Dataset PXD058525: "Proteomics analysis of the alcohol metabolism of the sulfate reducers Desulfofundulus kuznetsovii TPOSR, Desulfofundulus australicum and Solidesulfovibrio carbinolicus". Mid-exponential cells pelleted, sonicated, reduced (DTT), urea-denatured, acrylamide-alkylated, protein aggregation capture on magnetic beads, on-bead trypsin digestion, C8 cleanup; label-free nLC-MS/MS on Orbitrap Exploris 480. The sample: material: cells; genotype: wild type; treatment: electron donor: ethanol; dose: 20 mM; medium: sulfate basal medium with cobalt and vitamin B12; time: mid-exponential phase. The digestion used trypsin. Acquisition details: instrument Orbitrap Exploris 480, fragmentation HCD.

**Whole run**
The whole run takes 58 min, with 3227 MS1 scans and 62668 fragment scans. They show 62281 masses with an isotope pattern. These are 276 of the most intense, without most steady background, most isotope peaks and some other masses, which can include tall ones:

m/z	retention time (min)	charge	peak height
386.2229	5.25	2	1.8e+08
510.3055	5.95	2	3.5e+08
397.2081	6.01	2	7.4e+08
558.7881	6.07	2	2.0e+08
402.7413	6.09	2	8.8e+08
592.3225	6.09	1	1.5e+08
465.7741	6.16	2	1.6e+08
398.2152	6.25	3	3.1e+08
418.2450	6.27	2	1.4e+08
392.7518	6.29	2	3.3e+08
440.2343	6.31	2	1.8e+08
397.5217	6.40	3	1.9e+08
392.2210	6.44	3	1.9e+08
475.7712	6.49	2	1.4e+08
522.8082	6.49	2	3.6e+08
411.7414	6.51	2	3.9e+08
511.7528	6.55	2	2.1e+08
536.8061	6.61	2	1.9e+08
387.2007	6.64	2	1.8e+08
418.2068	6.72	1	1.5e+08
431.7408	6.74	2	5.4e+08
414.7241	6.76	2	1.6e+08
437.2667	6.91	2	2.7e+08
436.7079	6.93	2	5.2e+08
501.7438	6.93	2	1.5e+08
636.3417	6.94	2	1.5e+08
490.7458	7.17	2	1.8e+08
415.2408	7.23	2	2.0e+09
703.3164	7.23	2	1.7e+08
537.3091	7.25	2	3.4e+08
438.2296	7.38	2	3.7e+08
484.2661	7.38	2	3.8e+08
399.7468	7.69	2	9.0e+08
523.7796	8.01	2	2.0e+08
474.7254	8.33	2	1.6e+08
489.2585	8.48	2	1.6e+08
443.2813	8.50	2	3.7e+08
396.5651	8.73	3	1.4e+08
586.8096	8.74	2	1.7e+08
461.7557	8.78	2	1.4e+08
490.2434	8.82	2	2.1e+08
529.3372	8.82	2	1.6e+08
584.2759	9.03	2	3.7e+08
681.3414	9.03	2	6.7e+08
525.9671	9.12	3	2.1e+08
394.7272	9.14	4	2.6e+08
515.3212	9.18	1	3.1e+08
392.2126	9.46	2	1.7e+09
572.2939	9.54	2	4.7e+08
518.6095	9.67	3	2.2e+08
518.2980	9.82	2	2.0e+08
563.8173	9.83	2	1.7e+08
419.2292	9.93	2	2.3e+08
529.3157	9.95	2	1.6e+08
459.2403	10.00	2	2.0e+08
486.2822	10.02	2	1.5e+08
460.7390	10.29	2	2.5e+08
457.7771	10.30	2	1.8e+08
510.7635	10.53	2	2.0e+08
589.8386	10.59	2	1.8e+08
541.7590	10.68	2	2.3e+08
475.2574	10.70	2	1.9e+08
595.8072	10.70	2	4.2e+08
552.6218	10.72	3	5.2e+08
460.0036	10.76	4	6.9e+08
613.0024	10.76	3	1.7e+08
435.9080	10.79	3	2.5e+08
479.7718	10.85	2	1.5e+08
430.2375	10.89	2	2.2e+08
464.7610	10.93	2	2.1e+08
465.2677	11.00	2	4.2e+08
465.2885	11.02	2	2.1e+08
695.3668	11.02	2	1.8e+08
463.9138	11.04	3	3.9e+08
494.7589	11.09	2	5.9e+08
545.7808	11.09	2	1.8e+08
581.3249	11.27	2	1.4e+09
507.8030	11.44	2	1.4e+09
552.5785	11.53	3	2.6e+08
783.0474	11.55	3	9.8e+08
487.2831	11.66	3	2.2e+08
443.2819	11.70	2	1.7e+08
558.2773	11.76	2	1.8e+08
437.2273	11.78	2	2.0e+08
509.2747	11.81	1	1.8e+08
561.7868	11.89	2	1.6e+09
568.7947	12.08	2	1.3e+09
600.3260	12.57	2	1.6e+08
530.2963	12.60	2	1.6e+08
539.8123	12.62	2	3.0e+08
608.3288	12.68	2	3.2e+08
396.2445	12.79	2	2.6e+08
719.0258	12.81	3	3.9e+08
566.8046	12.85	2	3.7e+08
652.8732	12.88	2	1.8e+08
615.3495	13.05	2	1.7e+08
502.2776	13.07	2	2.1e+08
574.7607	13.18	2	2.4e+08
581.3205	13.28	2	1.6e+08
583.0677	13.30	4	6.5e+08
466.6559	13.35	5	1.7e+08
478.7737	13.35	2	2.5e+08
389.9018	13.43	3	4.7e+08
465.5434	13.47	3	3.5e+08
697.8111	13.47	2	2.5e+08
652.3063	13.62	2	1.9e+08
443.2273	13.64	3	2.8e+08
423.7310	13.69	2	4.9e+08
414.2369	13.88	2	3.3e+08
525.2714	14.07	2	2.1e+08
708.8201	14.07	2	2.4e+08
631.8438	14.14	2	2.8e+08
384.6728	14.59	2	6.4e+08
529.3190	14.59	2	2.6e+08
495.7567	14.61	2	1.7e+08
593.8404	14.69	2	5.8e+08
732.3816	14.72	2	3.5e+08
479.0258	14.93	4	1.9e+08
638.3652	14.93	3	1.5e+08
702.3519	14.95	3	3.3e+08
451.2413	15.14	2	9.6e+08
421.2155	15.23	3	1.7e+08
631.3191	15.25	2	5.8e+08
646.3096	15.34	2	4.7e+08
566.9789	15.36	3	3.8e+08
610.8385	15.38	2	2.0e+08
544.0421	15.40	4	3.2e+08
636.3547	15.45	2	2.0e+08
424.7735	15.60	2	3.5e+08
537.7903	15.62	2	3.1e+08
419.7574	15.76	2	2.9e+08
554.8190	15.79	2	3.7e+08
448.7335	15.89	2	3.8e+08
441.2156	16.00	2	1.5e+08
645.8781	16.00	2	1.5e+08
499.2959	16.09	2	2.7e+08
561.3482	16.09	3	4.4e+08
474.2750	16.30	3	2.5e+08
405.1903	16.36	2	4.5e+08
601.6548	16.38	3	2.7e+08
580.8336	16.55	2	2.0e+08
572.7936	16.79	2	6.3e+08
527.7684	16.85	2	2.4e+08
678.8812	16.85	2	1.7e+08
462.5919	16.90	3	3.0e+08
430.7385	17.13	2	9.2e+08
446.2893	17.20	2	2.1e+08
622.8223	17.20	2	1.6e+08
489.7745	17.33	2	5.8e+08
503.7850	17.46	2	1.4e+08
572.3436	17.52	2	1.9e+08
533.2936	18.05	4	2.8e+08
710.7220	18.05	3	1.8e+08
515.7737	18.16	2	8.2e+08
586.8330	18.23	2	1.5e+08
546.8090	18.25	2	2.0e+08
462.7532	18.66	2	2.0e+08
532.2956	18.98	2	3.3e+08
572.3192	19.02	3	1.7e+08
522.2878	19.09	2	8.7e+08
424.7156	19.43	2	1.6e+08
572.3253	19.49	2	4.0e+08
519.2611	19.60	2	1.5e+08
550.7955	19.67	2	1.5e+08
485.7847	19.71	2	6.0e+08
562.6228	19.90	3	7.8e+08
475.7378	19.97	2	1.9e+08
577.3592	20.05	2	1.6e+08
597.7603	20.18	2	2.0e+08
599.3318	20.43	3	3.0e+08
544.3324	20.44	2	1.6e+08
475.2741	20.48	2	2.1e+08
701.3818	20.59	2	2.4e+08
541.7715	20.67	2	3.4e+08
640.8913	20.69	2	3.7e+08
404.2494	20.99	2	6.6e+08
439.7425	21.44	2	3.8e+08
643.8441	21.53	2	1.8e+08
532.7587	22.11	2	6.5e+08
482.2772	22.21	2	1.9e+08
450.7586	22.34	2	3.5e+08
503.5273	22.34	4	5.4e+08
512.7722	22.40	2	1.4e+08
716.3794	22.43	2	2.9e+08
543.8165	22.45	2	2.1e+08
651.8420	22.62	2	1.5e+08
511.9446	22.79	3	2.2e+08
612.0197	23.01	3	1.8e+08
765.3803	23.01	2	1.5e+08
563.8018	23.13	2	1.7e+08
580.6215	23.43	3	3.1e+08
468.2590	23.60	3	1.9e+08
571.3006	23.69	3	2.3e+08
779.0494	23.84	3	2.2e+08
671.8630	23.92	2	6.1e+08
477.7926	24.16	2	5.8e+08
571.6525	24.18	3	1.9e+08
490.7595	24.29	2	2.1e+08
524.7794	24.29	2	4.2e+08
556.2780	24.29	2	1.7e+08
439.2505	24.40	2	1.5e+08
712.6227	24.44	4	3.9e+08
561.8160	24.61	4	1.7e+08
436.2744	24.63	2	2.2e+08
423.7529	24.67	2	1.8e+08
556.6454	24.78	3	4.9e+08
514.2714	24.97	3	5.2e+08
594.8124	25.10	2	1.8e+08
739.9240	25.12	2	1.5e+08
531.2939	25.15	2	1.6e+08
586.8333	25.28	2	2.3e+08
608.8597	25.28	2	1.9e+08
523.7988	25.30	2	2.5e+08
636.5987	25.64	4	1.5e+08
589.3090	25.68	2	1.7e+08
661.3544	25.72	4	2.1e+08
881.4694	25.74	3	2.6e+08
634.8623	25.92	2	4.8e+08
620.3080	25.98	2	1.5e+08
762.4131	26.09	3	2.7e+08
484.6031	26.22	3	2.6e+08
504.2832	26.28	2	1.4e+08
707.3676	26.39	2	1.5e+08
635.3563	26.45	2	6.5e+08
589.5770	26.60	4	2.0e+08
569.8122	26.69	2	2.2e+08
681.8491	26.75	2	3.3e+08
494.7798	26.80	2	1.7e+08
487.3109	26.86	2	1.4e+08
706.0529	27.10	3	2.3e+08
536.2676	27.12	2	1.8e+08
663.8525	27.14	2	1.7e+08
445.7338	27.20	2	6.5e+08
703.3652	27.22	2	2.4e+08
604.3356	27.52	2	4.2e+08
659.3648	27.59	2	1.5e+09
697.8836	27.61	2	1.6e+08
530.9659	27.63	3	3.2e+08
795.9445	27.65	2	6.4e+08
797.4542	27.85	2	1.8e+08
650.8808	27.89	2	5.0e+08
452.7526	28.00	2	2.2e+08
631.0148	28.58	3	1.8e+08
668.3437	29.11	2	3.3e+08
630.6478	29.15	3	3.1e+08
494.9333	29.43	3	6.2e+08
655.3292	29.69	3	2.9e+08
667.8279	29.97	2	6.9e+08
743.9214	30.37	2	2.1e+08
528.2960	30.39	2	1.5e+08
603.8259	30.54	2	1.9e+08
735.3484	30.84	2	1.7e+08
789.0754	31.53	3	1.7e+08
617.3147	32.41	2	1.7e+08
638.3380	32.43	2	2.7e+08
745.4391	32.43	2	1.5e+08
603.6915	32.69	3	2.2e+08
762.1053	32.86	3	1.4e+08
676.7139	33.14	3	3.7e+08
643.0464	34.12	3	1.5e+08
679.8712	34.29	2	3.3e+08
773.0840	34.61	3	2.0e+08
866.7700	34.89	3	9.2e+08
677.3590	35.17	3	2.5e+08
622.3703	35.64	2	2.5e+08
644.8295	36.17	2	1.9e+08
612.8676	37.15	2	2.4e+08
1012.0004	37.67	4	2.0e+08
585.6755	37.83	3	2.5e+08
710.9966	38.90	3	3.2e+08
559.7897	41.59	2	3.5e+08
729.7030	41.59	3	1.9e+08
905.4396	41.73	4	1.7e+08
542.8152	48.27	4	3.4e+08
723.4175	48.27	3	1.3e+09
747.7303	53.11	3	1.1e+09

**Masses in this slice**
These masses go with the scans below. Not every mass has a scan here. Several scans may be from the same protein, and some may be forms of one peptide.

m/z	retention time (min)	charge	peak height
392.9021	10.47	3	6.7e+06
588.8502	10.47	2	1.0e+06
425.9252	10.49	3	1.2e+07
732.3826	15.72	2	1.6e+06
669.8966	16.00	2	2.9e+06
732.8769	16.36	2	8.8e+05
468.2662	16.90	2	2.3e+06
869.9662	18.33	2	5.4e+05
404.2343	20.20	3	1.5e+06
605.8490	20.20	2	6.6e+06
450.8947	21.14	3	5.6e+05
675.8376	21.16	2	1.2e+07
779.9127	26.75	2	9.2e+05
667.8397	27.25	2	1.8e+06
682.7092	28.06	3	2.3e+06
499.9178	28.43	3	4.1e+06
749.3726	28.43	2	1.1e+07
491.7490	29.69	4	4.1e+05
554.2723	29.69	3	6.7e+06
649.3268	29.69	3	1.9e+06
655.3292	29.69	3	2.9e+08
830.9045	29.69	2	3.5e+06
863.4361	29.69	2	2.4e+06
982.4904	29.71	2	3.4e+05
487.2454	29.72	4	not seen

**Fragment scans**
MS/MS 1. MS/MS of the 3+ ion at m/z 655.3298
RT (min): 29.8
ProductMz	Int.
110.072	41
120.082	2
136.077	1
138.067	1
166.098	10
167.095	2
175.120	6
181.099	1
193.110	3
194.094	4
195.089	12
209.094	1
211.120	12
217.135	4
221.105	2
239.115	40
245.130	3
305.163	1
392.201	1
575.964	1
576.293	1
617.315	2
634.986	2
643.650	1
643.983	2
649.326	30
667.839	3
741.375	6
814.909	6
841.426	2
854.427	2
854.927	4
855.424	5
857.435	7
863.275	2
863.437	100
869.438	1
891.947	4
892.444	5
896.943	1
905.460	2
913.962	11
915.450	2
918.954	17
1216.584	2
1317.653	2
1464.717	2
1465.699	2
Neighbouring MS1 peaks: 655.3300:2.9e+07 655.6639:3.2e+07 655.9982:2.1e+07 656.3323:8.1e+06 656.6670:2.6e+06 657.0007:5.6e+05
Labelled peaks:
| m/z | ion |
|---|---|
| 110.072 | immonium H |
| 120.082 | immonium F |
| 136.077 | immonium Y |
| 175.120 | y1 |
| 211.120 | a2 |
| 217.135 | internal PF-CO |
| 221.105 | b2-H2O |
| 239.115 | b2 |
| 245.130 | internal PF |
| 305.163 | y2-NH3 |
| 392.201 | internal PFF |
| 575.964 | y13+++ |
| 617.315 | y9++ |
| 649.326 | precursor-H2O+++ |
| 667.839 | y10++ |
| 741.375 | y11++ |
| 814.909 | y12++ |
| 854.427 | y13-H2O++ |
| 854.927 | y13-NH3++ |
| 855.424 | y13-NH3++ isotope |
| 857.435 | y6 |
| 863.437 | y13++ |
| 913.962 | y14++ |
| 1317.653 | y10-NH3 |
| 1464.717 | y11-NH3 |
Putative peptide: HTPFFTGYRPQFYFR - secure

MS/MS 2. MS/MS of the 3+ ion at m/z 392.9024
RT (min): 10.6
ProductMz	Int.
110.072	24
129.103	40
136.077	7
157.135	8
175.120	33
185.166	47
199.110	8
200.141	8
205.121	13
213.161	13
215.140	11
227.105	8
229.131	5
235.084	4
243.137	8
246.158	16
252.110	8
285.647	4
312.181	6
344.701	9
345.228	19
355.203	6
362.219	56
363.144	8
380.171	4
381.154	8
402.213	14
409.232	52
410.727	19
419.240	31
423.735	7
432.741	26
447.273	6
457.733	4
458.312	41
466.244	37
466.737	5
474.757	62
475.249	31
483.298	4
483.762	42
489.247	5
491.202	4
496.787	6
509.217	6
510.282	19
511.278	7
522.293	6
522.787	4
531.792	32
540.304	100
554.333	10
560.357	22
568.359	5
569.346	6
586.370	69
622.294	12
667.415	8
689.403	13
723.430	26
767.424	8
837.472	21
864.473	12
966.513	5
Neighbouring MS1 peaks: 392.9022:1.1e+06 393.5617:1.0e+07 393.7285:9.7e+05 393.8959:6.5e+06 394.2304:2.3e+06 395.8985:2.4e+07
Labelled peaks:
| m/z | ion |
|---|---|
| 110.072 | immonium H |
| 157.135 | a2 |
| 175.120 | y1 |
| 205.121 | y3++ |
| 312.181 | y2 |
| 409.232 | y3 |
| 423.735 | y8-H2O++ |
| 432.741 | y8++ |
| 496.787 | y9++ |
| 510.282 | y4 |
| 554.333 | b6 |
| 667.415 | b7 |
| 767.424 | y7 |
| 864.473 | y8 |
Putative peptide: LAKPGSITPHR - secure

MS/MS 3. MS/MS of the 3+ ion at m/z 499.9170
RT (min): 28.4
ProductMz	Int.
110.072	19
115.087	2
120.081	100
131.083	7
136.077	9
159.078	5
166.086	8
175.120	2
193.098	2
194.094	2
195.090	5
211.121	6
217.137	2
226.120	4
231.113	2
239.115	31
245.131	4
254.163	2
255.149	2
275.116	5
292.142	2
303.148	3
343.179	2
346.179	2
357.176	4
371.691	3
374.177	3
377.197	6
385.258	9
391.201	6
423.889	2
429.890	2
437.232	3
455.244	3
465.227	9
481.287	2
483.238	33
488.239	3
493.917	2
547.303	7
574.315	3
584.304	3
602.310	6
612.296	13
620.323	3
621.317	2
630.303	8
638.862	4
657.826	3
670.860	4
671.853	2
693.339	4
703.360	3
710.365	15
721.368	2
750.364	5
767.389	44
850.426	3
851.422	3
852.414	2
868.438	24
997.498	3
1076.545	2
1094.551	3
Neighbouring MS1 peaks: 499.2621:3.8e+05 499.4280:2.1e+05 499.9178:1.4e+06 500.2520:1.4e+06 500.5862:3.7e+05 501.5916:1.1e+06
Labelled peaks:
| m/z | ion |
|---|---|
| 110.072 | immonium H |
| 120.081 | immonium F |
| 131.083 | internal TG-CO |
| 136.077 | immonium Y |
| 159.078 | internal TG |
| 166.086 | y1 |
| 211.121 | a2 |
| 217.137 | internal PF-CO |
| 226.120 | internal PQ |
| 239.115 | b2 |
| 245.131 | internal PF |
| 254.163 | internal RP |
| 346.179 | internal TPF |
| 357.176 | b6-H2O++ |
| 374.177 | y3-NH3 |
| 377.197 | internal GYR |
| 391.201 | y3 |
| 455.244 | a4 |
| 465.227 | b4-H2O |
| 483.238 | b4 |
| 493.917 | precursor-H2O+++ |
| 547.303 | y4 |
| 602.310 | a5 |
| 612.296 | b5-H2O |
| 621.317 | y10-H2O++ |
| 630.303 | b5 |
| 657.826 | b11-H2O++ |
| 693.339 | y5-NH3 |
| 710.365 | y5 |
| 750.364 | y6-NH3 |
| 767.389 | y6 |
| 850.426 | y7-H2O |
| 868.438 | y7 |
| 997.498 | y8-H2O |
Putative peptide: HTPFFTGYRPQF - secure

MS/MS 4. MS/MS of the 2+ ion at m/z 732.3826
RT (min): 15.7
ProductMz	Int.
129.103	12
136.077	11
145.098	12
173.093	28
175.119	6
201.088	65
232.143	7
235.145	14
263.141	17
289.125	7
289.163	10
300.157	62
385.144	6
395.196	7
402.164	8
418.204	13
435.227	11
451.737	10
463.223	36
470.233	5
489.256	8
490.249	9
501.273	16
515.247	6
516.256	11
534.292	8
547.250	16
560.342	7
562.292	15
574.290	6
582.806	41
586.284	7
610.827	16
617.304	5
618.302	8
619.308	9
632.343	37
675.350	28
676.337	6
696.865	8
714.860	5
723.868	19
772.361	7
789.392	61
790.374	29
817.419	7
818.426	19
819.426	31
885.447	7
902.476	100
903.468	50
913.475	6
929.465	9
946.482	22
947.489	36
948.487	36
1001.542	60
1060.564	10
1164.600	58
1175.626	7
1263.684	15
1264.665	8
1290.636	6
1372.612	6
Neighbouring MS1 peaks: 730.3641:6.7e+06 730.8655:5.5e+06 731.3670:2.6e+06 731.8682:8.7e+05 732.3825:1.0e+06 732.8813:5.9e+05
Labelled peaks:
| m/z | ion |
|---|---|
| 136.077 | immonium Y |
| 173.093 | a2 |
| 175.119 | y1 |
| 201.088 | b2 |
| 232.143 | y2 |
| 235.145 | internal VY-CO |
| 263.141 | internal VY |
| 289.163 | y3 |
| 300.157 | b3 |
| 395.196 | y7++ |
| 418.204 | y4 |
| 435.227 | a4 |
| 451.737 | y8++ |
| 463.223 | b4 |
| 501.273 | y9++ |
| 534.292 | a5 |
| 547.250 | y5 |
| 562.292 | b5 |
| 574.290 | y10-NH3++ |
| 582.806 | y10++ |
| 632.343 | y11++ |
| 675.350 | y6 |
| 696.865 | y12++ |
| 723.868 | precursor-NH3++ |
| 772.361 | y7-NH3 |
| 789.392 | y7 |
| 885.447 | y8-NH3 |
| 902.476 | y8 |
| 1001.542 | y9 |
| 1164.600 | y10 |
| 1263.684 | y11 |
Putative peptide: AEVYVLNKEEGGR - secure

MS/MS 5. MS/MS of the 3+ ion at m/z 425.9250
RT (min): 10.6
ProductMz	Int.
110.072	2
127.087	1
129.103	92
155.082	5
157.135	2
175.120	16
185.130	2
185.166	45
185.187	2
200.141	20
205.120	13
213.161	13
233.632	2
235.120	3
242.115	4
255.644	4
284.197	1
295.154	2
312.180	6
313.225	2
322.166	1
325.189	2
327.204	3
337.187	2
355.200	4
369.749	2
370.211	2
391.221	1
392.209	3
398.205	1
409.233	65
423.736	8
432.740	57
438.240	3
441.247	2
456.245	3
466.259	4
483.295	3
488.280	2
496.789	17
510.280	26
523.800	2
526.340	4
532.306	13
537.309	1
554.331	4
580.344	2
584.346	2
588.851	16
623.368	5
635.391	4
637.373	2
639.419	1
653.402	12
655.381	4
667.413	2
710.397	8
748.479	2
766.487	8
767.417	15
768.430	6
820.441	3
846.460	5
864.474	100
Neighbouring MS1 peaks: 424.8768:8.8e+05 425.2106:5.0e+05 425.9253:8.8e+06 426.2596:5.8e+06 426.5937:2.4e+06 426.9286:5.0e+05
Compared with scan 2, this peptide measures about 99.07 Da heavier. The two peak together, so the shorter may have broken off the longer in the ion source. The peaks in common include scan 2's y2, y3, y3++, y4, y7, y8, y8++ and y9++. Moved by the same mass: that scan's b6 to 653.402 (b7 here), b7 to 766.487 (b8 here).
Labelled peaks:
| m/z | ion |
|---|---|
| 110.072 | immonium H |
| 127.087 | internal PG-CO |
| 155.082 | internal PG |
| 157.135 | internal LA-CO |
| 175.120 | y1 |
| 185.130 | internal LA |
| 185.166 | a2 |
| 200.141 | internal AK |
| 205.120 | y3++ |
| 213.161 | b2 |
| 235.120 | internal PH |
| 242.115 | internal PGS |
| 255.644 | y4++ |
| 284.197 | b3 |
| 295.154 | y2-NH3 |
| 312.180 | y2 |
| 313.225 | internal LAK |
| 327.204 | b7++ |
| 355.200 | internal PGSI |
| 370.211 | internal KPGS |
| 391.221 | y3-H2O |
| 392.209 | y3-NH3 |
| 409.233 | y3 |
| 423.736 | y8-H2O++ |
| 432.740 | y8++ |
| 456.245 | internal PGSIT |
| 488.280 | y9-NH3++ |
| 496.789 | y9++ |
| 510.280 | y4 |
| 532.306 | y10++ |
| 588.851 | y11++ |
| 623.368 | y5 |
| 635.391 | b7-H2O |
| 653.402 | b7 |
| 710.397 | y6 |
| 748.479 | b8-H2O |
| 766.487 | b8 |
| 767.417 | y7 |
| 846.460 | y8-H2O |
| 864.474 | y8 |
Putative peptide: VLAKPGSITPHR - secure

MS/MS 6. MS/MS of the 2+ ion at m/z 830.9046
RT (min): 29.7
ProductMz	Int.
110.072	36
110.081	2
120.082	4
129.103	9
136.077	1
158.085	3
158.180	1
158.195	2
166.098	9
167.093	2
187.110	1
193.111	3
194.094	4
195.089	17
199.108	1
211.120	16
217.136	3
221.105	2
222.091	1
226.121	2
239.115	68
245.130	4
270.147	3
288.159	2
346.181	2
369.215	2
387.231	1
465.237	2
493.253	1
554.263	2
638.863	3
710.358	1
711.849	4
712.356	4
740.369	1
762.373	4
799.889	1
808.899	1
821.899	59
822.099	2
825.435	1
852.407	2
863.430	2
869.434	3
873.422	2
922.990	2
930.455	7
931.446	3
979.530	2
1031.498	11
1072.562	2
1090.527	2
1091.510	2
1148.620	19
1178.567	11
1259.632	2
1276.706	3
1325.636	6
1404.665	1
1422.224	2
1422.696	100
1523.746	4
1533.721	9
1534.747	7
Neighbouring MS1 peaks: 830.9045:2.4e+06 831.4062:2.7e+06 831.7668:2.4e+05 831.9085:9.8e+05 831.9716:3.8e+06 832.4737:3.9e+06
Against scan 3, the neutral mass is about 163.07 Da heavier. Shared peaks include scan 3's b2. Moved by the same mass: that scan's y3 to 554.263 (y4 here), y4 to 710.358 (y5 here), y5 to 873.422 (y6 here), y6 to 930.455 (y7 here), y7 to 1031.498 (y8 here).
Labelled peaks:
| m/z | ion |
|---|---|
| 110.072 | immonium H |
| 120.082 | immonium F |
| 136.077 | immonium Y |
| 199.108 | internal TP |
| 211.120 | a2 |
| 217.136 | internal PF-CO |
| 221.105 | b2-H2O |
| 226.121 | internal PQ |
| 239.115 | b2 |
| 245.130 | internal PF |
| 346.181 | internal TPF |
| 554.263 | y4 |
| 710.358 | y5 |
| 711.849 | y11++ |
| 712.356 | y11++ isotope |
| 740.369 | b12++ |
| 762.373 | y12++ |
| 821.899 | precursor-H2O++ |
| 873.422 | y6 |
| 930.455 | y7 |
| 1031.498 | y8 |
| 1090.527 | b9-NH3 |
| 1178.567 | y9 |
| 1325.636 | y10 |
| 1404.665 | y11-H2O |
| 1422.696 | y11 |
| 1523.746 | y12 |
Putative peptide: HTPFFTGYRPQFY - secure

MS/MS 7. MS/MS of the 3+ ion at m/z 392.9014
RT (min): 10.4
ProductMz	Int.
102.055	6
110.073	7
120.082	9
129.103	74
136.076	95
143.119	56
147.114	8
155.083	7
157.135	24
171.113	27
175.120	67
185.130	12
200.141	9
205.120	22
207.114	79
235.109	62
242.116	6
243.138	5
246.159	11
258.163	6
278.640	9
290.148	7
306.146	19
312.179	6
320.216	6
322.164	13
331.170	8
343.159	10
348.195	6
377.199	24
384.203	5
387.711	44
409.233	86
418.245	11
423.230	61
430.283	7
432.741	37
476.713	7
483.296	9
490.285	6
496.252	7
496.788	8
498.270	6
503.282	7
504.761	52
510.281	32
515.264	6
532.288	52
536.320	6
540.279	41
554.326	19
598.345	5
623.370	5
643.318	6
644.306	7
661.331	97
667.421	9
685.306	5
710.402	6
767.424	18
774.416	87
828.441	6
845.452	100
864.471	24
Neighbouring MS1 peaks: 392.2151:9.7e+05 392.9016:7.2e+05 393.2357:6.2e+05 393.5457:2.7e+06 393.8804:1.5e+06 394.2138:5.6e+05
The same precursor as scan 2 and at about the same time. The peaks in common include that scan's y2, y3, y3++, y4, y7, y8, y8++ and y9++.
Labelled peaks:
| m/z | ion |
|---|---|
| 110.073 | immonium H |
| 157.135 | a2 |
| 175.120 | y1 |
| 185.130 | b2 |
| 205.120 | y3++ |
| 242.116 | internal PGS |
| 312.179 | y2 |
| 409.233 | y3 |
| 432.741 | y8++ |
| 496.788 | y9++ |
| 510.281 | y4 |
| 536.320 | b6-H2O |
| 554.326 | b6 |
| 623.370 | y5 |
| 667.421 | b7 |
| 710.402 | y6 |
| 767.424 | y7 |
| 864.471 | y8 |
Putative peptide: LAKPGSITPHR - secure

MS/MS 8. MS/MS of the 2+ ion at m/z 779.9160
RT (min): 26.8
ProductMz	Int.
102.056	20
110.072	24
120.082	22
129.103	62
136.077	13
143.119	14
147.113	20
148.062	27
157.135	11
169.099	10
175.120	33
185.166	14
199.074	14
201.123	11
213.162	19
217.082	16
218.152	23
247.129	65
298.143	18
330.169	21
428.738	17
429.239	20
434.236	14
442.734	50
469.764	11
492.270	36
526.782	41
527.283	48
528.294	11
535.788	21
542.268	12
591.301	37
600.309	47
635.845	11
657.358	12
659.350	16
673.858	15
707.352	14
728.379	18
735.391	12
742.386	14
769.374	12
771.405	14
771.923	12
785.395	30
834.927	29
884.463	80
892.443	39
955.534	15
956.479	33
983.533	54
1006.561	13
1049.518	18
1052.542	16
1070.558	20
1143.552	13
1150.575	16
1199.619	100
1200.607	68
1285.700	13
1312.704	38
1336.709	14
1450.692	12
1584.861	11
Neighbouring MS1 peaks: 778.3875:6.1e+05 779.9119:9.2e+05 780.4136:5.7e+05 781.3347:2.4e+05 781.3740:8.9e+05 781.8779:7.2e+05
Labelled peaks:
| m/z | ion |
|---|---|
| 102.056 | a1 |
| 148.062 | y1 |
| 185.166 | internal IV-CO |
| 199.074 | internal SE-H2O |
| 201.123 | internal TV |
| 213.162 | internal IV |
| 217.082 | internal SE |
| 247.129 | y2 |
| 330.169 | internal SEI |
| 429.239 | internal VSEI |
| 442.734 | b10++ |
| 492.270 | b11++ |
| 526.782 | b12-H2O++ |
| 527.283 | b12-NH3++ |
| 535.788 | b12++ |
| 591.301 | b13-H2O++ |
| 600.309 | b6 |
| 657.358 | y6-H2O |
| 728.379 | b8 |
| 771.405 | precursor-NH3++ |
| 785.395 | b9 |
| 884.463 | b10 |
| 955.534 | a11 |
| 983.533 | b11 |
| 1052.542 | b12-H2O |
| 1070.558 | b12 |
| 1199.619 | b13 |
| 1312.704 | b14 |
Putative peptide: EGGRTVGAGVVSEIVE - secure

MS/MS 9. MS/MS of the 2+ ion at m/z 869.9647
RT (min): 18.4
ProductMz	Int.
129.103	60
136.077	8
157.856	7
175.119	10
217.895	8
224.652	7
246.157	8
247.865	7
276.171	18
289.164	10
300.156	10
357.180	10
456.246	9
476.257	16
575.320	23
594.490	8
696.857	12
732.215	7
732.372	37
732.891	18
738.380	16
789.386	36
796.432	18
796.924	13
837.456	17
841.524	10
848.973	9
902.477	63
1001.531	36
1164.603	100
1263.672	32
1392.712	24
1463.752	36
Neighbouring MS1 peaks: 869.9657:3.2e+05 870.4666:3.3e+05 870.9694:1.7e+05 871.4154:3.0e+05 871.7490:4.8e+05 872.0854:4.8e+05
Against scan 4, the neutral mass is about 275.16 Da heavier. Recurring here: that scan's y1, y3, y7, y8, y9, y10, y11 and y12++. Shifted by that mass: that scan's b2 to 476.257 (b4 here), b3 to 575.320 (b5 here), b4 to 738.380 (b6 here), b5 to 837.456 (b7 here).
Labelled peaks:
| m/z | ion |
|---|---|
| 136.077 | immonium Y |
| 175.119 | y1 |
| 276.171 | b2 |
| 289.164 | y3 |
| 300.156 | internal AEV |
| 476.257 | b4 |
| 575.320 | b5 |
| 696.857 | y12++ |
| 732.372 | y13++ |
| 738.380 | b6 |
| 789.386 | y7 |
| 796.432 | y14++ |
| 837.456 | b7 |
| 902.477 | y8 |
| 1001.531 | y9 |
| 1164.603 | y10 |
| 1263.672 | y11 |
| 1392.712 | y12 |
| 1463.752 | y13 |
Putative peptide: FKAEVYVLNKEEGGR - secure

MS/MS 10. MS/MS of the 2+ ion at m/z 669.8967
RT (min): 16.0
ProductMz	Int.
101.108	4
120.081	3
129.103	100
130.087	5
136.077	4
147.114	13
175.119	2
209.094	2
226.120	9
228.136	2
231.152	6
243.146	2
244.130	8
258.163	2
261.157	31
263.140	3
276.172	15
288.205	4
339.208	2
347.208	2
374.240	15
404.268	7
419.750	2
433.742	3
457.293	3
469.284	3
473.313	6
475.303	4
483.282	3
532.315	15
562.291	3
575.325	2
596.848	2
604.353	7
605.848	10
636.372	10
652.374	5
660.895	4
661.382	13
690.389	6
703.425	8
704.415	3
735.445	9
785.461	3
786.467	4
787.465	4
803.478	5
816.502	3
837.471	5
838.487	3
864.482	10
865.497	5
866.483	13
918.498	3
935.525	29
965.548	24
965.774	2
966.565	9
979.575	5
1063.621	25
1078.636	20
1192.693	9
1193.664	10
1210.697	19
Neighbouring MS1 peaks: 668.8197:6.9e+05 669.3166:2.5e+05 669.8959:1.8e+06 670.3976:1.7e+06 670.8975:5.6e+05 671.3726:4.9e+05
Labelled peaks:
| m/z | ion |
|---|---|
| 101.108 | a1 |
| 120.081 | immonium F |
| 129.103 | y1-H2O |
| 130.087 | y1-NH3 |
| 136.077 | immonium Y |
| 147.114 | y1 |
| 228.136 | internal LN |
| 243.146 | y2-H2O |
| 244.130 | y2-NH3 |
| 258.163 | b2-H2O |
| 261.157 | y2 |
| 263.140 | internal VY |
| 276.172 | b2 |
| 347.208 | internal FKA |
| 374.240 | y3 |
| 404.268 | b3 |
| 433.742 | b7++ |
| 457.293 | b4-H2O |
| 473.313 | y4 |
| 475.303 | b4 |
| 483.282 | b8++ |
| 532.315 | y9++ |
| 596.848 | b10++ |
| 604.353 | b5 |
| 605.848 | y10++ |
| 636.372 | y5 |
| 660.895 | precursor-H2O++ |
| 661.382 | precursor-NH3++ |
| 703.425 | b6 |
| 735.445 | y6 |
| 838.487 | a7 |
| 864.482 | y7 |
| 866.483 | b7 |
| 918.498 | y8-NH3 |
| 935.525 | y8 |
| 965.548 | b8 |
| 1063.621 | y9 |
| 1078.636 | b9 |
| 1192.693 | b10 |
| 1193.664 | y10-NH3 |
| 1210.697 | y10 |
Putative peptide: KFKAEVYVLNK - secure

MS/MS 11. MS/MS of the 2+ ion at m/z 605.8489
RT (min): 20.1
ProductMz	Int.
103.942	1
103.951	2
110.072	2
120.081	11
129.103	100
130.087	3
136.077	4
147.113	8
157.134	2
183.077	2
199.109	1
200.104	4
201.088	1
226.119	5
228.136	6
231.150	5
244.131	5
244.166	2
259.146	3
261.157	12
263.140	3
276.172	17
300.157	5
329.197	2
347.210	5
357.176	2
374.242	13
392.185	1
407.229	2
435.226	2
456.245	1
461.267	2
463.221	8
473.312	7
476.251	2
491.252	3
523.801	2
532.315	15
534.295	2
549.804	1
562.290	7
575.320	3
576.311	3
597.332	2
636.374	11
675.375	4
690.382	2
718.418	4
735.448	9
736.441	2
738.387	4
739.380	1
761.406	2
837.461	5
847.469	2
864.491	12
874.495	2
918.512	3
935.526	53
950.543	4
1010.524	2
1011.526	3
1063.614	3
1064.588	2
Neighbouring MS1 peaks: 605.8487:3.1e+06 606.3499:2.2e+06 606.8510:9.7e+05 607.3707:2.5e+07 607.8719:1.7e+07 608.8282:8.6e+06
Against scan 10, the neutral mass is about 128.10 Da lighter. Recurring here: that scan's y3, y4, y5, y6, y7, y8, y9 and y9++. Shifted by that mass: that scan's b3 to 276.172 (b2 here), b4 to 347.210 (b3 here), b5 to 476.251 (b4 here), b6 to 575.320 (b5 here), b7 to 738.387 (b6 here).
Labelled peaks:
| m/z | ion |
|---|---|
| 120.081 | immonium F |
| 129.103 | y1-H2O |
| 130.087 | y1-NH3 |
| 136.077 | immonium Y |
| 147.113 | y1 |
| 183.077 | internal AE-H2O |
| 201.088 | internal AE |
| 228.136 | internal LN |
| 244.131 | y2-NH3 |
| 259.146 | b2-NH3 |
| 261.157 | y2 |
| 263.140 | internal VY |
| 276.172 | b2 |
| 300.157 | internal AEV |
| 329.197 | b3-H2O |
| 347.210 | b3 |
| 374.242 | y3 |
| 392.185 | internal EVY |
| 463.221 | internal AEVY |
| 473.312 | y4 |
| 476.251 | b4 |
| 491.252 | internal EVYV |
| 523.801 | y9-NH3++ |
| 532.315 | y9++ |
| 575.320 | b5 |
| 597.332 | precursor-NH3++ |
| 636.374 | y5 |
| 718.418 | y6-NH3 |
| 735.448 | y6 |
| 738.387 | b6 |
| 837.461 | b7 |
| 847.469 | y7-NH3 |
| 864.491 | y7 |
| 918.512 | y8-NH3 |
| 935.526 | y8 |
| 950.543 | b8 |
| 1063.614 | y9 |
| 1064.588 | b9 |
Putative peptide: FKAEVYVLNK - secure

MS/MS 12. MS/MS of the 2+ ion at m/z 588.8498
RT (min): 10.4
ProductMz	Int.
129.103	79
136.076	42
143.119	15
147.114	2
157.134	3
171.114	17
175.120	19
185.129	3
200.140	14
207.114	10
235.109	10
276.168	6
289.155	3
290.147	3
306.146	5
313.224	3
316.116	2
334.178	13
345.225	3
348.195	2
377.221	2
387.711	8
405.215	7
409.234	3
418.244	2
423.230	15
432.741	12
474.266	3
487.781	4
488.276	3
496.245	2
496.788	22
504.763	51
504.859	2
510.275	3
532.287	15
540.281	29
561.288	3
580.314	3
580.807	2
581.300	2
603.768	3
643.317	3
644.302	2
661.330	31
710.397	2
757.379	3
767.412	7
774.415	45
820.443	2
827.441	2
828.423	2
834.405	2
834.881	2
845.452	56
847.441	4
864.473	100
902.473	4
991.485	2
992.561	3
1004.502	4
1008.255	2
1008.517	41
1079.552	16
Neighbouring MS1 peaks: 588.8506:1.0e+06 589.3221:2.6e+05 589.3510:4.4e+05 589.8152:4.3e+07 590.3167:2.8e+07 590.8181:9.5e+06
Same neutral mass as scan 2, in a different charge state and at about the same time. Recurring here: that scan's y1, y3, y4, y7, y8, y8++ and y9++.
Labelled peaks:
| m/z | ion |
|---|---|
| 157.134 | a2 |
| 175.120 | y1 |
| 185.129 | b2 |
| 313.224 | b3 |
| 409.234 | y3 |
| 432.741 | y8++ |
| 487.781 | y9-H2O++ |
| 488.276 | y9-NH3++ |
| 496.788 | y9++ |
| 510.275 | y4 |
| 710.397 | y6 |
| 767.412 | y7 |
| 847.441 | y8-NH3 |
| 864.473 | y8 |
| 992.561 | y9 |
Putative peptide: LAKPGSITPHR - secure

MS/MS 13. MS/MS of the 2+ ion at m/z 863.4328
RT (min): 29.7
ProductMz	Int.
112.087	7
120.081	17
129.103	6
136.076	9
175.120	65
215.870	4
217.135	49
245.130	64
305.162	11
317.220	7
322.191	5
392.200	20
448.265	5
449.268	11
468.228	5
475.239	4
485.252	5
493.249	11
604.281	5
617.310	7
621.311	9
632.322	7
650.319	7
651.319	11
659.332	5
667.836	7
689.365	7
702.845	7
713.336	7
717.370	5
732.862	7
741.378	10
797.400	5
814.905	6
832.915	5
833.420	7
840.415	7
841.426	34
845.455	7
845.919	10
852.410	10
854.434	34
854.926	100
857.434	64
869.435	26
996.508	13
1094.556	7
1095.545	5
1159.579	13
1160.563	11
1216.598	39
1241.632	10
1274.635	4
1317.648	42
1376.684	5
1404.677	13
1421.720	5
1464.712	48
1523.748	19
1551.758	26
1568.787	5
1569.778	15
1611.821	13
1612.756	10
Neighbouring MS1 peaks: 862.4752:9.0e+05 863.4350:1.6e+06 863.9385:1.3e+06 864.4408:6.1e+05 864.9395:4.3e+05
Compared with scan 1, this peptide measures about 238.12 Da lighter. The two peak together, so the shorter may have broken off the longer in the ion source. Recurring here: that scan's y1, y6, y9++, y10++, y11++ and y12++.
Labelled peaks:
| m/z | ion |
|---|---|
| 112.087 | immonium R-NH3 |
| 120.081 | immonium F |
| 136.076 | immonium Y |
| 175.120 | y1 |
| 217.135 | a2 |
| 245.130 | b2 |
| 305.162 | y2-NH3 |
| 322.191 | y2 |
| 392.200 | b3 |
| 468.228 | y3-NH3 |
| 475.239 | b4-H2O |
| 485.252 | y3 |
| 493.249 | b4 |
| 617.310 | y9++ |
| 621.311 | b10++ |
| 632.322 | y4 |
| 659.332 | y10-NH3++ |
| 667.836 | y10++ |
| 702.845 | b11++ |
| 713.336 | b6 |
| 732.862 | y11-NH3++ |
| 741.378 | y11++ |
| 814.905 | y12++ |
| 840.415 | y6-NH3 |
| 852.410 | b7-NH3 |
| 854.434 | precursor-H2O++ |
| 854.926 | precursor-NH3++ |
| 857.434 | y6 |
| 869.435 | b7 |
| 996.508 | y7-NH3 |
| 1094.556 | b9 |
| 1159.579 | y8-NH3 |
| 1216.598 | y9-NH3 |
| 1241.632 | b10 |
| 1317.648 | y10-NH3 |
| 1376.684 | a11 |
| 1404.677 | b11 |
| 1464.712 | y11-NH3 |
| 1523.748 | a12 |
| 1551.758 | b12 |
Putative peptide: PFFTGYRPQFYFR - secure

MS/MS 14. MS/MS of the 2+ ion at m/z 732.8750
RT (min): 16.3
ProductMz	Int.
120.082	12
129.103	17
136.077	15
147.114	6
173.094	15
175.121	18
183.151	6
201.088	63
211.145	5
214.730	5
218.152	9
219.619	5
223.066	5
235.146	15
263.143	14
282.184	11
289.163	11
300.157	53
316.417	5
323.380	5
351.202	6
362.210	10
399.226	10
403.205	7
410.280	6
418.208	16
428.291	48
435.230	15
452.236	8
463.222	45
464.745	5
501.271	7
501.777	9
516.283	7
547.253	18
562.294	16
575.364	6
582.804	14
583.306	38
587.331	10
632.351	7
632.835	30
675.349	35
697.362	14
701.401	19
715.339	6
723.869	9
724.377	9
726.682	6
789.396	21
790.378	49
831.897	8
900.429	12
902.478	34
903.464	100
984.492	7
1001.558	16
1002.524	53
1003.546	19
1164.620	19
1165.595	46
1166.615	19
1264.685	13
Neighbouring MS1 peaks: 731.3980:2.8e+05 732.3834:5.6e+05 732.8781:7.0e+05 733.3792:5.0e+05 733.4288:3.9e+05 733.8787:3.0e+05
Relative to scan 4, the neutral mass is about 0.98 Da heavier. Shared peaks include scan 4's b3, b4, b5, y1, y3, y4, y5 and y6. Shifted by that mass, divided by the ion's charge: that scan's y7 to 790.378, y8 to 903.464, y8++ to 452.236, y9 to 1002.524, y9++ to 501.777.
Labelled peaks:
| m/z | ion |
|---|---|
| 136.077 | immonium Y |
| 173.094 | a2 |
| 175.121 | y1 |
| 201.088 | b2 |
| 235.146 | internal VY-CO |
| 263.143 | internal VY |
| 289.163 | y3 |
| 300.157 | b3 |
| 362.210 | internal VYV |
| 418.208 | y4 |
| 435.230 | a4 |
| 452.236 | y8++ |
| 463.222 | b4 |
| 501.777 | y9++ |
| 547.253 | y5 |
| 562.294 | b5 |
| 583.306 | y10++ |
| 632.835 | y11++ |
| 675.349 | y6 |
| 697.362 | y12++ |
| 723.869 | precursor-H2O++ |
| 724.377 | precursor-H2O++ isotope |
| 790.378 | y7 |
| 903.464 | y8 |
| 1002.524 | y9 |
| 1165.595 | y10 |
| 1264.685 | y11 |
Putative peptide: AEVYVLN(deam)KEEGGR - secure

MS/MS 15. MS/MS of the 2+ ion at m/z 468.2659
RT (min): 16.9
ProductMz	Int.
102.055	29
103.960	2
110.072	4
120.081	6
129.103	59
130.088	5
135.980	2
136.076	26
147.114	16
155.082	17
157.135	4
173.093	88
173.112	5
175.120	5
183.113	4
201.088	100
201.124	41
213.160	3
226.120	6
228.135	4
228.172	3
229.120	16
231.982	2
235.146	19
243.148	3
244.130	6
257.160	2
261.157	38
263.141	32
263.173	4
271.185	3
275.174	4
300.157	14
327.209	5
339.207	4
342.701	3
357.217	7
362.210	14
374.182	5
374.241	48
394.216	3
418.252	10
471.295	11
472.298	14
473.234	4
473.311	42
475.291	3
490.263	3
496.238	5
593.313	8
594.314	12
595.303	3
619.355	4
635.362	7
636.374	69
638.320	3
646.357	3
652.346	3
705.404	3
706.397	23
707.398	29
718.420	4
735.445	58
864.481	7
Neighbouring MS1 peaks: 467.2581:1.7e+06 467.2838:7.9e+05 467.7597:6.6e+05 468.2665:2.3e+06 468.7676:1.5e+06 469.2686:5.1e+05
Relative to scan 11, this peptide measures about 275.17 Da lighter. The peaks in common include scan 11's y1, y2, y3, y4, y5, y6 and y7. Moved by the same mass: that scan's b4 to 201.088 (b2 here), b5 to 300.157 (b3 here).
Labelled peaks:
| m/z | ion |
|---|---|
| 102.055 | immonium E |
| 129.103 | y1-H2O |
| 130.088 | y1-NH3 |
| 136.076 | immonium Y |
| 147.114 | y1 |
| 173.093 | a2 |
| 201.088 | b2 |
| 201.124 | internal EV-CO |
| 213.160 | internal VL |
| 228.135 | internal LN |
| 229.120 | internal EV |
| 235.146 | internal VY-CO |
| 243.148 | y2-H2O |
| 244.130 | y2-NH3 |
| 261.157 | y2 |
| 263.141 | internal VY |
| 300.157 | b3 |
| 357.217 | y3-NH3 |
| 362.210 | internal VYV |
| 374.241 | y3 |
| 473.311 | y4 |
| 475.291 | internal VYVL |
| 619.355 | y5-NH3 |
| 636.374 | y5 |
| 718.420 | y6-NH3 |
| 735.445 | y6 |
| 864.481 | y7 |
Putative peptide: AEVYVLNK - secure

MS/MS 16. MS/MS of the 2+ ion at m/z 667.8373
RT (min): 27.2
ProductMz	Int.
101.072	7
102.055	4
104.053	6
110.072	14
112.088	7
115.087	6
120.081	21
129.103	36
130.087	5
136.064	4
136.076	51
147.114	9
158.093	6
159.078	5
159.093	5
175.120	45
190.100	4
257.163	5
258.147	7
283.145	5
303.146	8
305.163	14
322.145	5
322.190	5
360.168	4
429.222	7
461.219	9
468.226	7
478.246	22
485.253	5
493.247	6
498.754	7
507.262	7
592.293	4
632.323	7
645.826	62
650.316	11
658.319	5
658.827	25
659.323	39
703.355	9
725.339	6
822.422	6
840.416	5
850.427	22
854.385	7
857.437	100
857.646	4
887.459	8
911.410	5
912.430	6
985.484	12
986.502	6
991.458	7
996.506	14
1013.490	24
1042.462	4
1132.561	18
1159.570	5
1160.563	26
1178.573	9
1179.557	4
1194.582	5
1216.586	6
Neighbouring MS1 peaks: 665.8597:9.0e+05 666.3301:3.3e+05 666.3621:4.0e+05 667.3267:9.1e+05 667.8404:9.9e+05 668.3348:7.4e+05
Compared with scan 13, the neutral mass is about 391.19 Da lighter. Shared peaks include scan 13's y1, y2, y3, y4 and y6. Shifted by that mass: scan 13's b6 to 322.145 (b3 here), b7 to 478.246 (b4 here), b9 to 703.355 (b6 here), b10 to 850.427 (b7 here), b11 to 1013.490 (b8 here).
Labelled peaks:
| m/z | ion |
|---|---|
| 101.072 | immonium Q |
| 112.088 | immonium R-NH3 |
| 120.081 | immonium F |
| 136.076 | immonium Y |
| 158.093 | y1-NH3 |
| 159.078 | b2 |
| 175.120 | y1 |
| 305.163 | y2-NH3 |
| 322.145 | b3 |
| 322.190 | y2 |
| 429.222 | y6++ |
| 461.219 | b4-NH3 |
| 468.226 | y3-NH3 |
| 478.246 | b4 |
| 485.253 | y3 |
| 498.754 | y7-NH3++ |
| 632.323 | y4 |
| 658.827 | precursor-H2O++ |
| 659.323 | precursor-NH3++ |
| 703.355 | b6 |
| 840.416 | y6-NH3 |
| 850.427 | b7 |
| 857.437 | y6 |
| 996.506 | y7-NH3 |
| 1013.490 | b8 |
| 1132.561 | a9 |
| 1159.570 | y8-NH3 |
| 1160.563 | b9 |
| 1216.586 | y9-NH3 |
Putative peptide: TGYRPQFYFR - secure

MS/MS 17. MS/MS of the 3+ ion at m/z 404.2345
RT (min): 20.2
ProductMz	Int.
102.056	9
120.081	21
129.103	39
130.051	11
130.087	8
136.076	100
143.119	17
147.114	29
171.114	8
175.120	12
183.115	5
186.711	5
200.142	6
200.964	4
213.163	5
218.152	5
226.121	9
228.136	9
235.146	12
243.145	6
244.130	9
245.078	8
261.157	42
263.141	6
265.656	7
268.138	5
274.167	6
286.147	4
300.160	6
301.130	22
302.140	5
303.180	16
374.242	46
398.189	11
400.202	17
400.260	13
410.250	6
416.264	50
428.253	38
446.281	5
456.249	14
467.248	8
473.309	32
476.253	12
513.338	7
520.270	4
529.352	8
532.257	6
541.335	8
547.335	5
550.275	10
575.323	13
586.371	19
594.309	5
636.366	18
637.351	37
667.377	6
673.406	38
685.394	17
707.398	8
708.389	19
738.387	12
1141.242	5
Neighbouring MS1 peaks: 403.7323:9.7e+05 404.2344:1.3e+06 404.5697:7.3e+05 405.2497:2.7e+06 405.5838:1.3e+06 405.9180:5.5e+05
The same neutral mass as scan 11, in a different charge state and at about the same time. The peaks in common include that scan's b4, b5, b6, y1, y2, y3 and y4.
Labelled peaks:
| m/z | ion |
|---|---|
| 102.056 | immonium E |
| 120.081 | immonium F |
| 129.103 | y1-H2O |
| 130.087 | y1-NH3 |
| 136.076 | immonium Y |
| 147.114 | y1 |
| 243.145 | y2-H2O |
| 244.130 | y2-NH3 |
| 261.157 | y2 |
| 300.160 | internal AEV |
| 374.242 | y3 |
| 428.253 | internal KAEV |
| 473.309 | y4 |
| 476.253 | b4 |
| 575.323 | b5 |
| 738.387 | b6 |
Putative peptide: FKAEVYVLNK - secure

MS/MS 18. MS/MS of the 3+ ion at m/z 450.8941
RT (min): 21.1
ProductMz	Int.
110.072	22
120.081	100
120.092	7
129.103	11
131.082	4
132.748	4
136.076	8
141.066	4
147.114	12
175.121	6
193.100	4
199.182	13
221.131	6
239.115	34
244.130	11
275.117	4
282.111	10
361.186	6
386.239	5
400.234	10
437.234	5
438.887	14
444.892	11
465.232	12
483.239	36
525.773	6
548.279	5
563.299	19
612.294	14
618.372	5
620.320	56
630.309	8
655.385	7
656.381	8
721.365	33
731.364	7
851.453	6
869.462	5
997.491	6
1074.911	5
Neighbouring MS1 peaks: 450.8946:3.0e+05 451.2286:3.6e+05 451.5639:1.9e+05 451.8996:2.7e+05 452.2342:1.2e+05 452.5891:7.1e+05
Compared with scan 3, the neutral mass is about 147.07 Da lighter. The peaks in common include that scan's b2, b4 and b5. Moved by the same mass: that scan's y3 to 244.130 (y2 here), y4 to 400.234 (y3 here), y5 to 563.299 (y4 here), y6 to 620.320 (y5 here), y7 to 721.365 (y6 here).
Labelled peaks:
| m/z | ion |
|---|---|
| 110.072 | immonium H |
| 120.081 | immonium F |
| 136.076 | immonium Y |
| 239.115 | b2 |
| 244.130 | y2 |
| 361.186 | y6++ |
| 400.234 | y3 |
| 444.892 | precursor-H2O+++ |
| 465.232 | b4-H2O |
| 483.239 | b4 |
| 563.299 | y4 |
| 612.294 | b5-H2O |
| 620.320 | y5 |
| 630.309 | b5 |
| 721.365 | y6 |
| 731.364 | b6 |
| 997.491 | y8-H2O |
Putative peptide: HTPFFTGYRPQ - secure

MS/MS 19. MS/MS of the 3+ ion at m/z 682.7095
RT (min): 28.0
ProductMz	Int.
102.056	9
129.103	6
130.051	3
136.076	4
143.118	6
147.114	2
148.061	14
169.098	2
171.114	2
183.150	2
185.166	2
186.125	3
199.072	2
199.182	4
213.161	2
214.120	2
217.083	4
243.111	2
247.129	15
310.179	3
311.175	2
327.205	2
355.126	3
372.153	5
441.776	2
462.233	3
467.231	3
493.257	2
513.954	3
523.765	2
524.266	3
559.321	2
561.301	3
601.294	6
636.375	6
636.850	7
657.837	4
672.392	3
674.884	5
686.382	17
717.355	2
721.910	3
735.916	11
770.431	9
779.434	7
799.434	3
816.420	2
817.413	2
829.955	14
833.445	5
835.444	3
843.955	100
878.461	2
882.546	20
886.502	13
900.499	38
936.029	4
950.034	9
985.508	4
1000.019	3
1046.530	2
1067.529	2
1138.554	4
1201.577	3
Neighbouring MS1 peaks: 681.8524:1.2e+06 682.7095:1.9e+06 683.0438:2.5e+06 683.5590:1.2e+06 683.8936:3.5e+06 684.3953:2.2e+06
Against scan 8, this peptide measures about 487.29 Da heavier. The peaks in common include scan 8's y1 and y2. Moved by the same mass, divided by the ion's charge: scan 8's b10++ to 686.382 (b14++ here), b11++ to 735.916 (b15++ here), b12++ to 779.434 (b16++ here).
Labelled peaks:
| m/z | ion |
|---|---|
| 102.056 | immonium E |
| 130.051 | y1-H2O |
| 148.061 | y1 |
| 185.166 | internal IV-CO |
| 199.072 | internal SE-H2O |
| 213.161 | internal IV |
| 217.083 | internal SE |
| 247.129 | y2 |
| 327.205 | internal AGVV |
| 636.850 | b13++ |
| 686.382 | b14++ |
| 735.916 | b15++ |
| 770.431 | b16-H2O++ |
| 779.434 | b16++ |
| 835.444 | b17-NH3++ |
| 843.955 | b17++ |
| 900.499 | b18++ |
| 950.034 | b19++ |
Putative peptide: FAIREGGRTVGAGVVSEIVE - probable

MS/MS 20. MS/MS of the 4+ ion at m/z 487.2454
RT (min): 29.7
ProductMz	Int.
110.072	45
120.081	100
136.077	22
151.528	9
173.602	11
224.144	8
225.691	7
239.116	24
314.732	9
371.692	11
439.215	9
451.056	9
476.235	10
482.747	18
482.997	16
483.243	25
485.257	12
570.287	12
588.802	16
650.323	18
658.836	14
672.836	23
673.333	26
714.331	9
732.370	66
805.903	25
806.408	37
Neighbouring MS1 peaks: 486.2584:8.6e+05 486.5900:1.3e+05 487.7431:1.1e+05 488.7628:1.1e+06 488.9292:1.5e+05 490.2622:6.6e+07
Labelled peaks:
| m/z | ion |
|---|---|
| 110.072 | immonium H |
| 120.081 | immonium F |
| 136.077 | immonium Y |
| 239.116 | b2 |
| 482.747 | precursor-H2O++++ |
| 482.997 | precursor-NH3++++ |
| 483.243 | b4 |
| 485.257 | y3 |
| 588.802 | y8++ |
| 650.323 | y10-NH3++ |
| 658.836 | y10++ |
| 732.370 | y11++ |
| 805.903 | y12++ |
| 806.408 | y12++ isotope |
Putative peptide: HTPFFT(-h2o)GYRPQFYFR - outside chance

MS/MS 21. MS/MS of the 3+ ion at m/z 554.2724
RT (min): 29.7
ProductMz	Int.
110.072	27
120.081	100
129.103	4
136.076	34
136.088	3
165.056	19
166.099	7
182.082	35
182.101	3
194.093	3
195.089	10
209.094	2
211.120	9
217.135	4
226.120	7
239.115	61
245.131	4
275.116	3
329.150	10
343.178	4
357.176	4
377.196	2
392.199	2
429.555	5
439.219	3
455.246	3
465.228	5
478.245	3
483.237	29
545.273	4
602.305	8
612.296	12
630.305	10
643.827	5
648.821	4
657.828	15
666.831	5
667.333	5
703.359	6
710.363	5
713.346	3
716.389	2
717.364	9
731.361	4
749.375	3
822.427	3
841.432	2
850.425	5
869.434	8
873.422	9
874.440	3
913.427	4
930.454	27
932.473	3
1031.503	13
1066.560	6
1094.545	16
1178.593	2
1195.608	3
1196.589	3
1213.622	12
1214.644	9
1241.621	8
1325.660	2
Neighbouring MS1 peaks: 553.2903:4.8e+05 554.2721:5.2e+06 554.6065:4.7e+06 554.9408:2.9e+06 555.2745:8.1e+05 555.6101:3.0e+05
The same neutral mass as scan 6, in a different charge state and at about the same time. The peaks in common include scan 6's b2, y5, y6, y7, y8 and y10.
Labelled peaks:
| m/z | ion |
|---|---|
| 110.072 | immonium H |
| 120.081 | immonium F |
| 136.076 | immonium Y |
| 182.082 | y1 |
| 211.120 | a2 |
| 217.135 | internal PF-CO |
| 226.120 | internal PQ |
| 239.115 | b2 |
| 245.131 | internal PF |
| 329.150 | y2 |
| 357.176 | b6-H2O++ |
| 377.196 | internal GYR |
| 392.199 | internal PFF |
| 455.246 | a4 |
| 465.228 | b4-H2O |
| 478.245 | internal TGYR |
| 483.237 | b4 |
| 545.273 | b9-H2O++ |
| 612.296 | b5-H2O |
| 630.305 | b5 |
| 657.828 | b11-H2O++ |
| 666.831 | b11++ |
| 667.333 | b11++ isotope |
| 703.359 | a6 |
| 710.363 | y5 |
| 713.346 | b6-H2O |
| 731.361 | b6 |
| 873.422 | y6 |
| 913.427 | y7-NH3 |
| 930.454 | y7 |
| 1031.503 | y8 |
| 1325.660 | y10 |
Putative peptide: HTPFFTGYRPQFY - secure

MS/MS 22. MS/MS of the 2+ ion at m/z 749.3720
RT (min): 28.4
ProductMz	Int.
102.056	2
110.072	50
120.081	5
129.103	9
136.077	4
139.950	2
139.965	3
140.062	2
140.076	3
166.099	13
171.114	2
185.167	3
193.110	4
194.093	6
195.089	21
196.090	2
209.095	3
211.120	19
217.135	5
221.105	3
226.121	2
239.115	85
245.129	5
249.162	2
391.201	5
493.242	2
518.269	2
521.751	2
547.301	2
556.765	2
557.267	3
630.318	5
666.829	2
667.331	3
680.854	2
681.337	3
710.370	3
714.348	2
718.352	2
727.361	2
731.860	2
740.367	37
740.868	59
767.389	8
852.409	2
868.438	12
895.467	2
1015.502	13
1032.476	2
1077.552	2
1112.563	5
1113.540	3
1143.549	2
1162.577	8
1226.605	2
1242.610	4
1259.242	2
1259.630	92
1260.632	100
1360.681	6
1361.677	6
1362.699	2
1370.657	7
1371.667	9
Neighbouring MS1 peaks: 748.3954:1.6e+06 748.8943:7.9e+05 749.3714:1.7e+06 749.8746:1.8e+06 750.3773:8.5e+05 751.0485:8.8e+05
Same neutral mass as scan 3, at another charge and at about the same time. Recurring here: scan 3's b2, y3, y4, y5, y6 and y7.
Labelled peaks:
| m/z | ion |
|---|---|
| 110.072 | immonium H |
| 120.081 | immonium F |
| 136.077 | immonium Y |
| 211.120 | a2 |
| 217.135 | internal PF-CO |
| 221.105 | b2-H2O |
| 226.121 | internal PQ |
| 239.115 | b2 |
| 245.129 | internal PF |
| 391.201 | y3 |
| 547.301 | y4 |
| 630.318 | y10++ |
| 666.829 | b11++ |
| 710.370 | y5 |
| 740.367 | precursor-H2O++ |
| 740.868 | precursor-H2O++ isotope |
| 767.389 | y6 |
| 868.438 | y7 |
| 1015.502 | y8 |
| 1162.577 | y9 |
| 1242.610 | y10-NH3 |
| 1259.630 | y10 |
| 1260.632 | y10 isotope |
| 1360.681 | y11 |
| 1361.677 | y11 isotope |
Putative peptide: HTPFFTGYRPQF - secure

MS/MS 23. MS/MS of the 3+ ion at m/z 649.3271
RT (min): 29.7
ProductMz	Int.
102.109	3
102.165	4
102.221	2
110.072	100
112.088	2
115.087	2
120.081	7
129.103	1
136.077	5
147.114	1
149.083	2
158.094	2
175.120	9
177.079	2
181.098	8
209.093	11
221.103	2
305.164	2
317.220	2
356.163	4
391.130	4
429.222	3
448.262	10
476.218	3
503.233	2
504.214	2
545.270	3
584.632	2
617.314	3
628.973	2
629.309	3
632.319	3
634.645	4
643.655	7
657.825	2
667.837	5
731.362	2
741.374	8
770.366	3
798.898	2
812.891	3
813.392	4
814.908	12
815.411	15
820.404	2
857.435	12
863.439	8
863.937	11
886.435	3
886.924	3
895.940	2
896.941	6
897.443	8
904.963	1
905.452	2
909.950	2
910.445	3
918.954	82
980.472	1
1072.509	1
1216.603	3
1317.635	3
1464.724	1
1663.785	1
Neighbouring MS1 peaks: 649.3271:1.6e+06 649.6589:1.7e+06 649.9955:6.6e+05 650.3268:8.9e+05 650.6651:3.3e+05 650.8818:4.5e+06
Against scan 1, the neutral mass is about 18.01 Da lighter. Recurring here: that scan's y1, y6, y9++, y10++, y11++, y12++ and y13++. Moved by the same mass, divided by the ion's charge: scan 1's b2 to 221.103, y14++ to 904.963.
Labelled peaks:
| m/z | ion |
|---|---|
| 110.072 | immonium H |
| 112.088 | immonium R-NH3 |
| 120.081 | immonium F |
| 136.077 | immonium Y |
| 158.094 | y1-NH3 |
| 175.120 | y1 |
| 181.098 | internal T(-h2o)P |
| 221.103 | b2 |
| 305.164 | y2-NH3 |
| 429.222 | y6++ |
| 545.270 | b9++ |
| 617.314 | y9++ |
| 632.319 | y4 |
| 643.655 | precursor-NH3+++ |
| 657.825 | b11++ |
| 667.837 | y10++ |
| 731.362 | b12++ |
| 741.374 | y11++ |
| 770.366 | b7 |
| 812.891 | b13++ |
| 813.392 | b13++ isotope |
| 814.908 | y12++ |
| 815.411 | y12++ isotope |
| 857.435 | y6 |
| 863.439 | y13++ |
| 863.937 | y13++ isotope |
| 886.435 | b14++ |
| 895.940 | y14-H2O++ |
| 904.963 | y14++ |
| 1072.509 | b9-NH3 |
| 1216.603 | y9-NH3 |
| 1317.635 | y10-NH3 |
| 1464.724 | y11-NH3 |
Putative peptide: HT(-h2o)PFFTGYRPQFYFR - probable

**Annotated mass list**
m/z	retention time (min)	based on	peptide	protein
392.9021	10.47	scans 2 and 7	LAKPGSITPHR	tuf
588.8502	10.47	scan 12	LAKPGSITPHR	tuf
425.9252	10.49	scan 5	VLAKPGSITPHR	tuf
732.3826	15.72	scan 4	AEVYVLNKEEGGR	tuf
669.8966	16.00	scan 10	KFKAEVYVLNK	tuf
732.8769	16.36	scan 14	AEVYVLN(deam)KEEGGR	tuf
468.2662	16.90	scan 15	AEVYVLNK	tuf
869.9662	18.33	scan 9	FKAEVYVLNKEEGGR	tuf
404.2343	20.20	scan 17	FKAEVYVLNK	tuf
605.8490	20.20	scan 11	FKAEVYVLNK	tuf
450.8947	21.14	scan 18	HTPFFTGYRPQ	tuf
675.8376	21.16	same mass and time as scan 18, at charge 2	HTPFFTGYRPQ	tuf
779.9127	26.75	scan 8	EGGRTVGAGVVSEIVE	tuf
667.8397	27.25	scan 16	TGYRPQFYFR	tuf
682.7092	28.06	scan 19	FAIREGGRTVGAGVVSEIVE	tuf
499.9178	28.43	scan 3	HTPFFTGYRPQF	tuf
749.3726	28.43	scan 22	HTPFFTGYRPQF	tuf
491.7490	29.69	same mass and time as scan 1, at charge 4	HTPFFTGYRPQFYFR	tuf
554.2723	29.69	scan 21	HTPFFTGYRPQFY	tuf
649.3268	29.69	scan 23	HT(-h2o)PFFTGYRPQFYFR	tuf
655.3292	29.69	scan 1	HTPFFTGYRPQFYFR	tuf
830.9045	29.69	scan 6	HTPFFTGYRPQFY	tuf
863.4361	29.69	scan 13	PFFTGYRPQFYFR	tuf
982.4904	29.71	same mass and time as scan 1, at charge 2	HTPFFTGYRPQFYFR	tuf
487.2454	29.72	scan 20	HTPFFT(-h2o)GYRPQFYFR (only a guess)	tuf, if the peptide is right

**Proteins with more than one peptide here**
- Scans 1, 2, 3, 4, 5, 6, 7, 8, 9, 10, 11, 12, 13, 14, 15, 16, 17, 18, 19, 21, 22 and 23: 15 peptides of Elongation factor Tu (tuf, A0A4P6HN18, Solidesulfovibrio carbinolicus). These scans cover residues 295-337 and 378-397 of its 397 residues. Scan 20 may belong here too.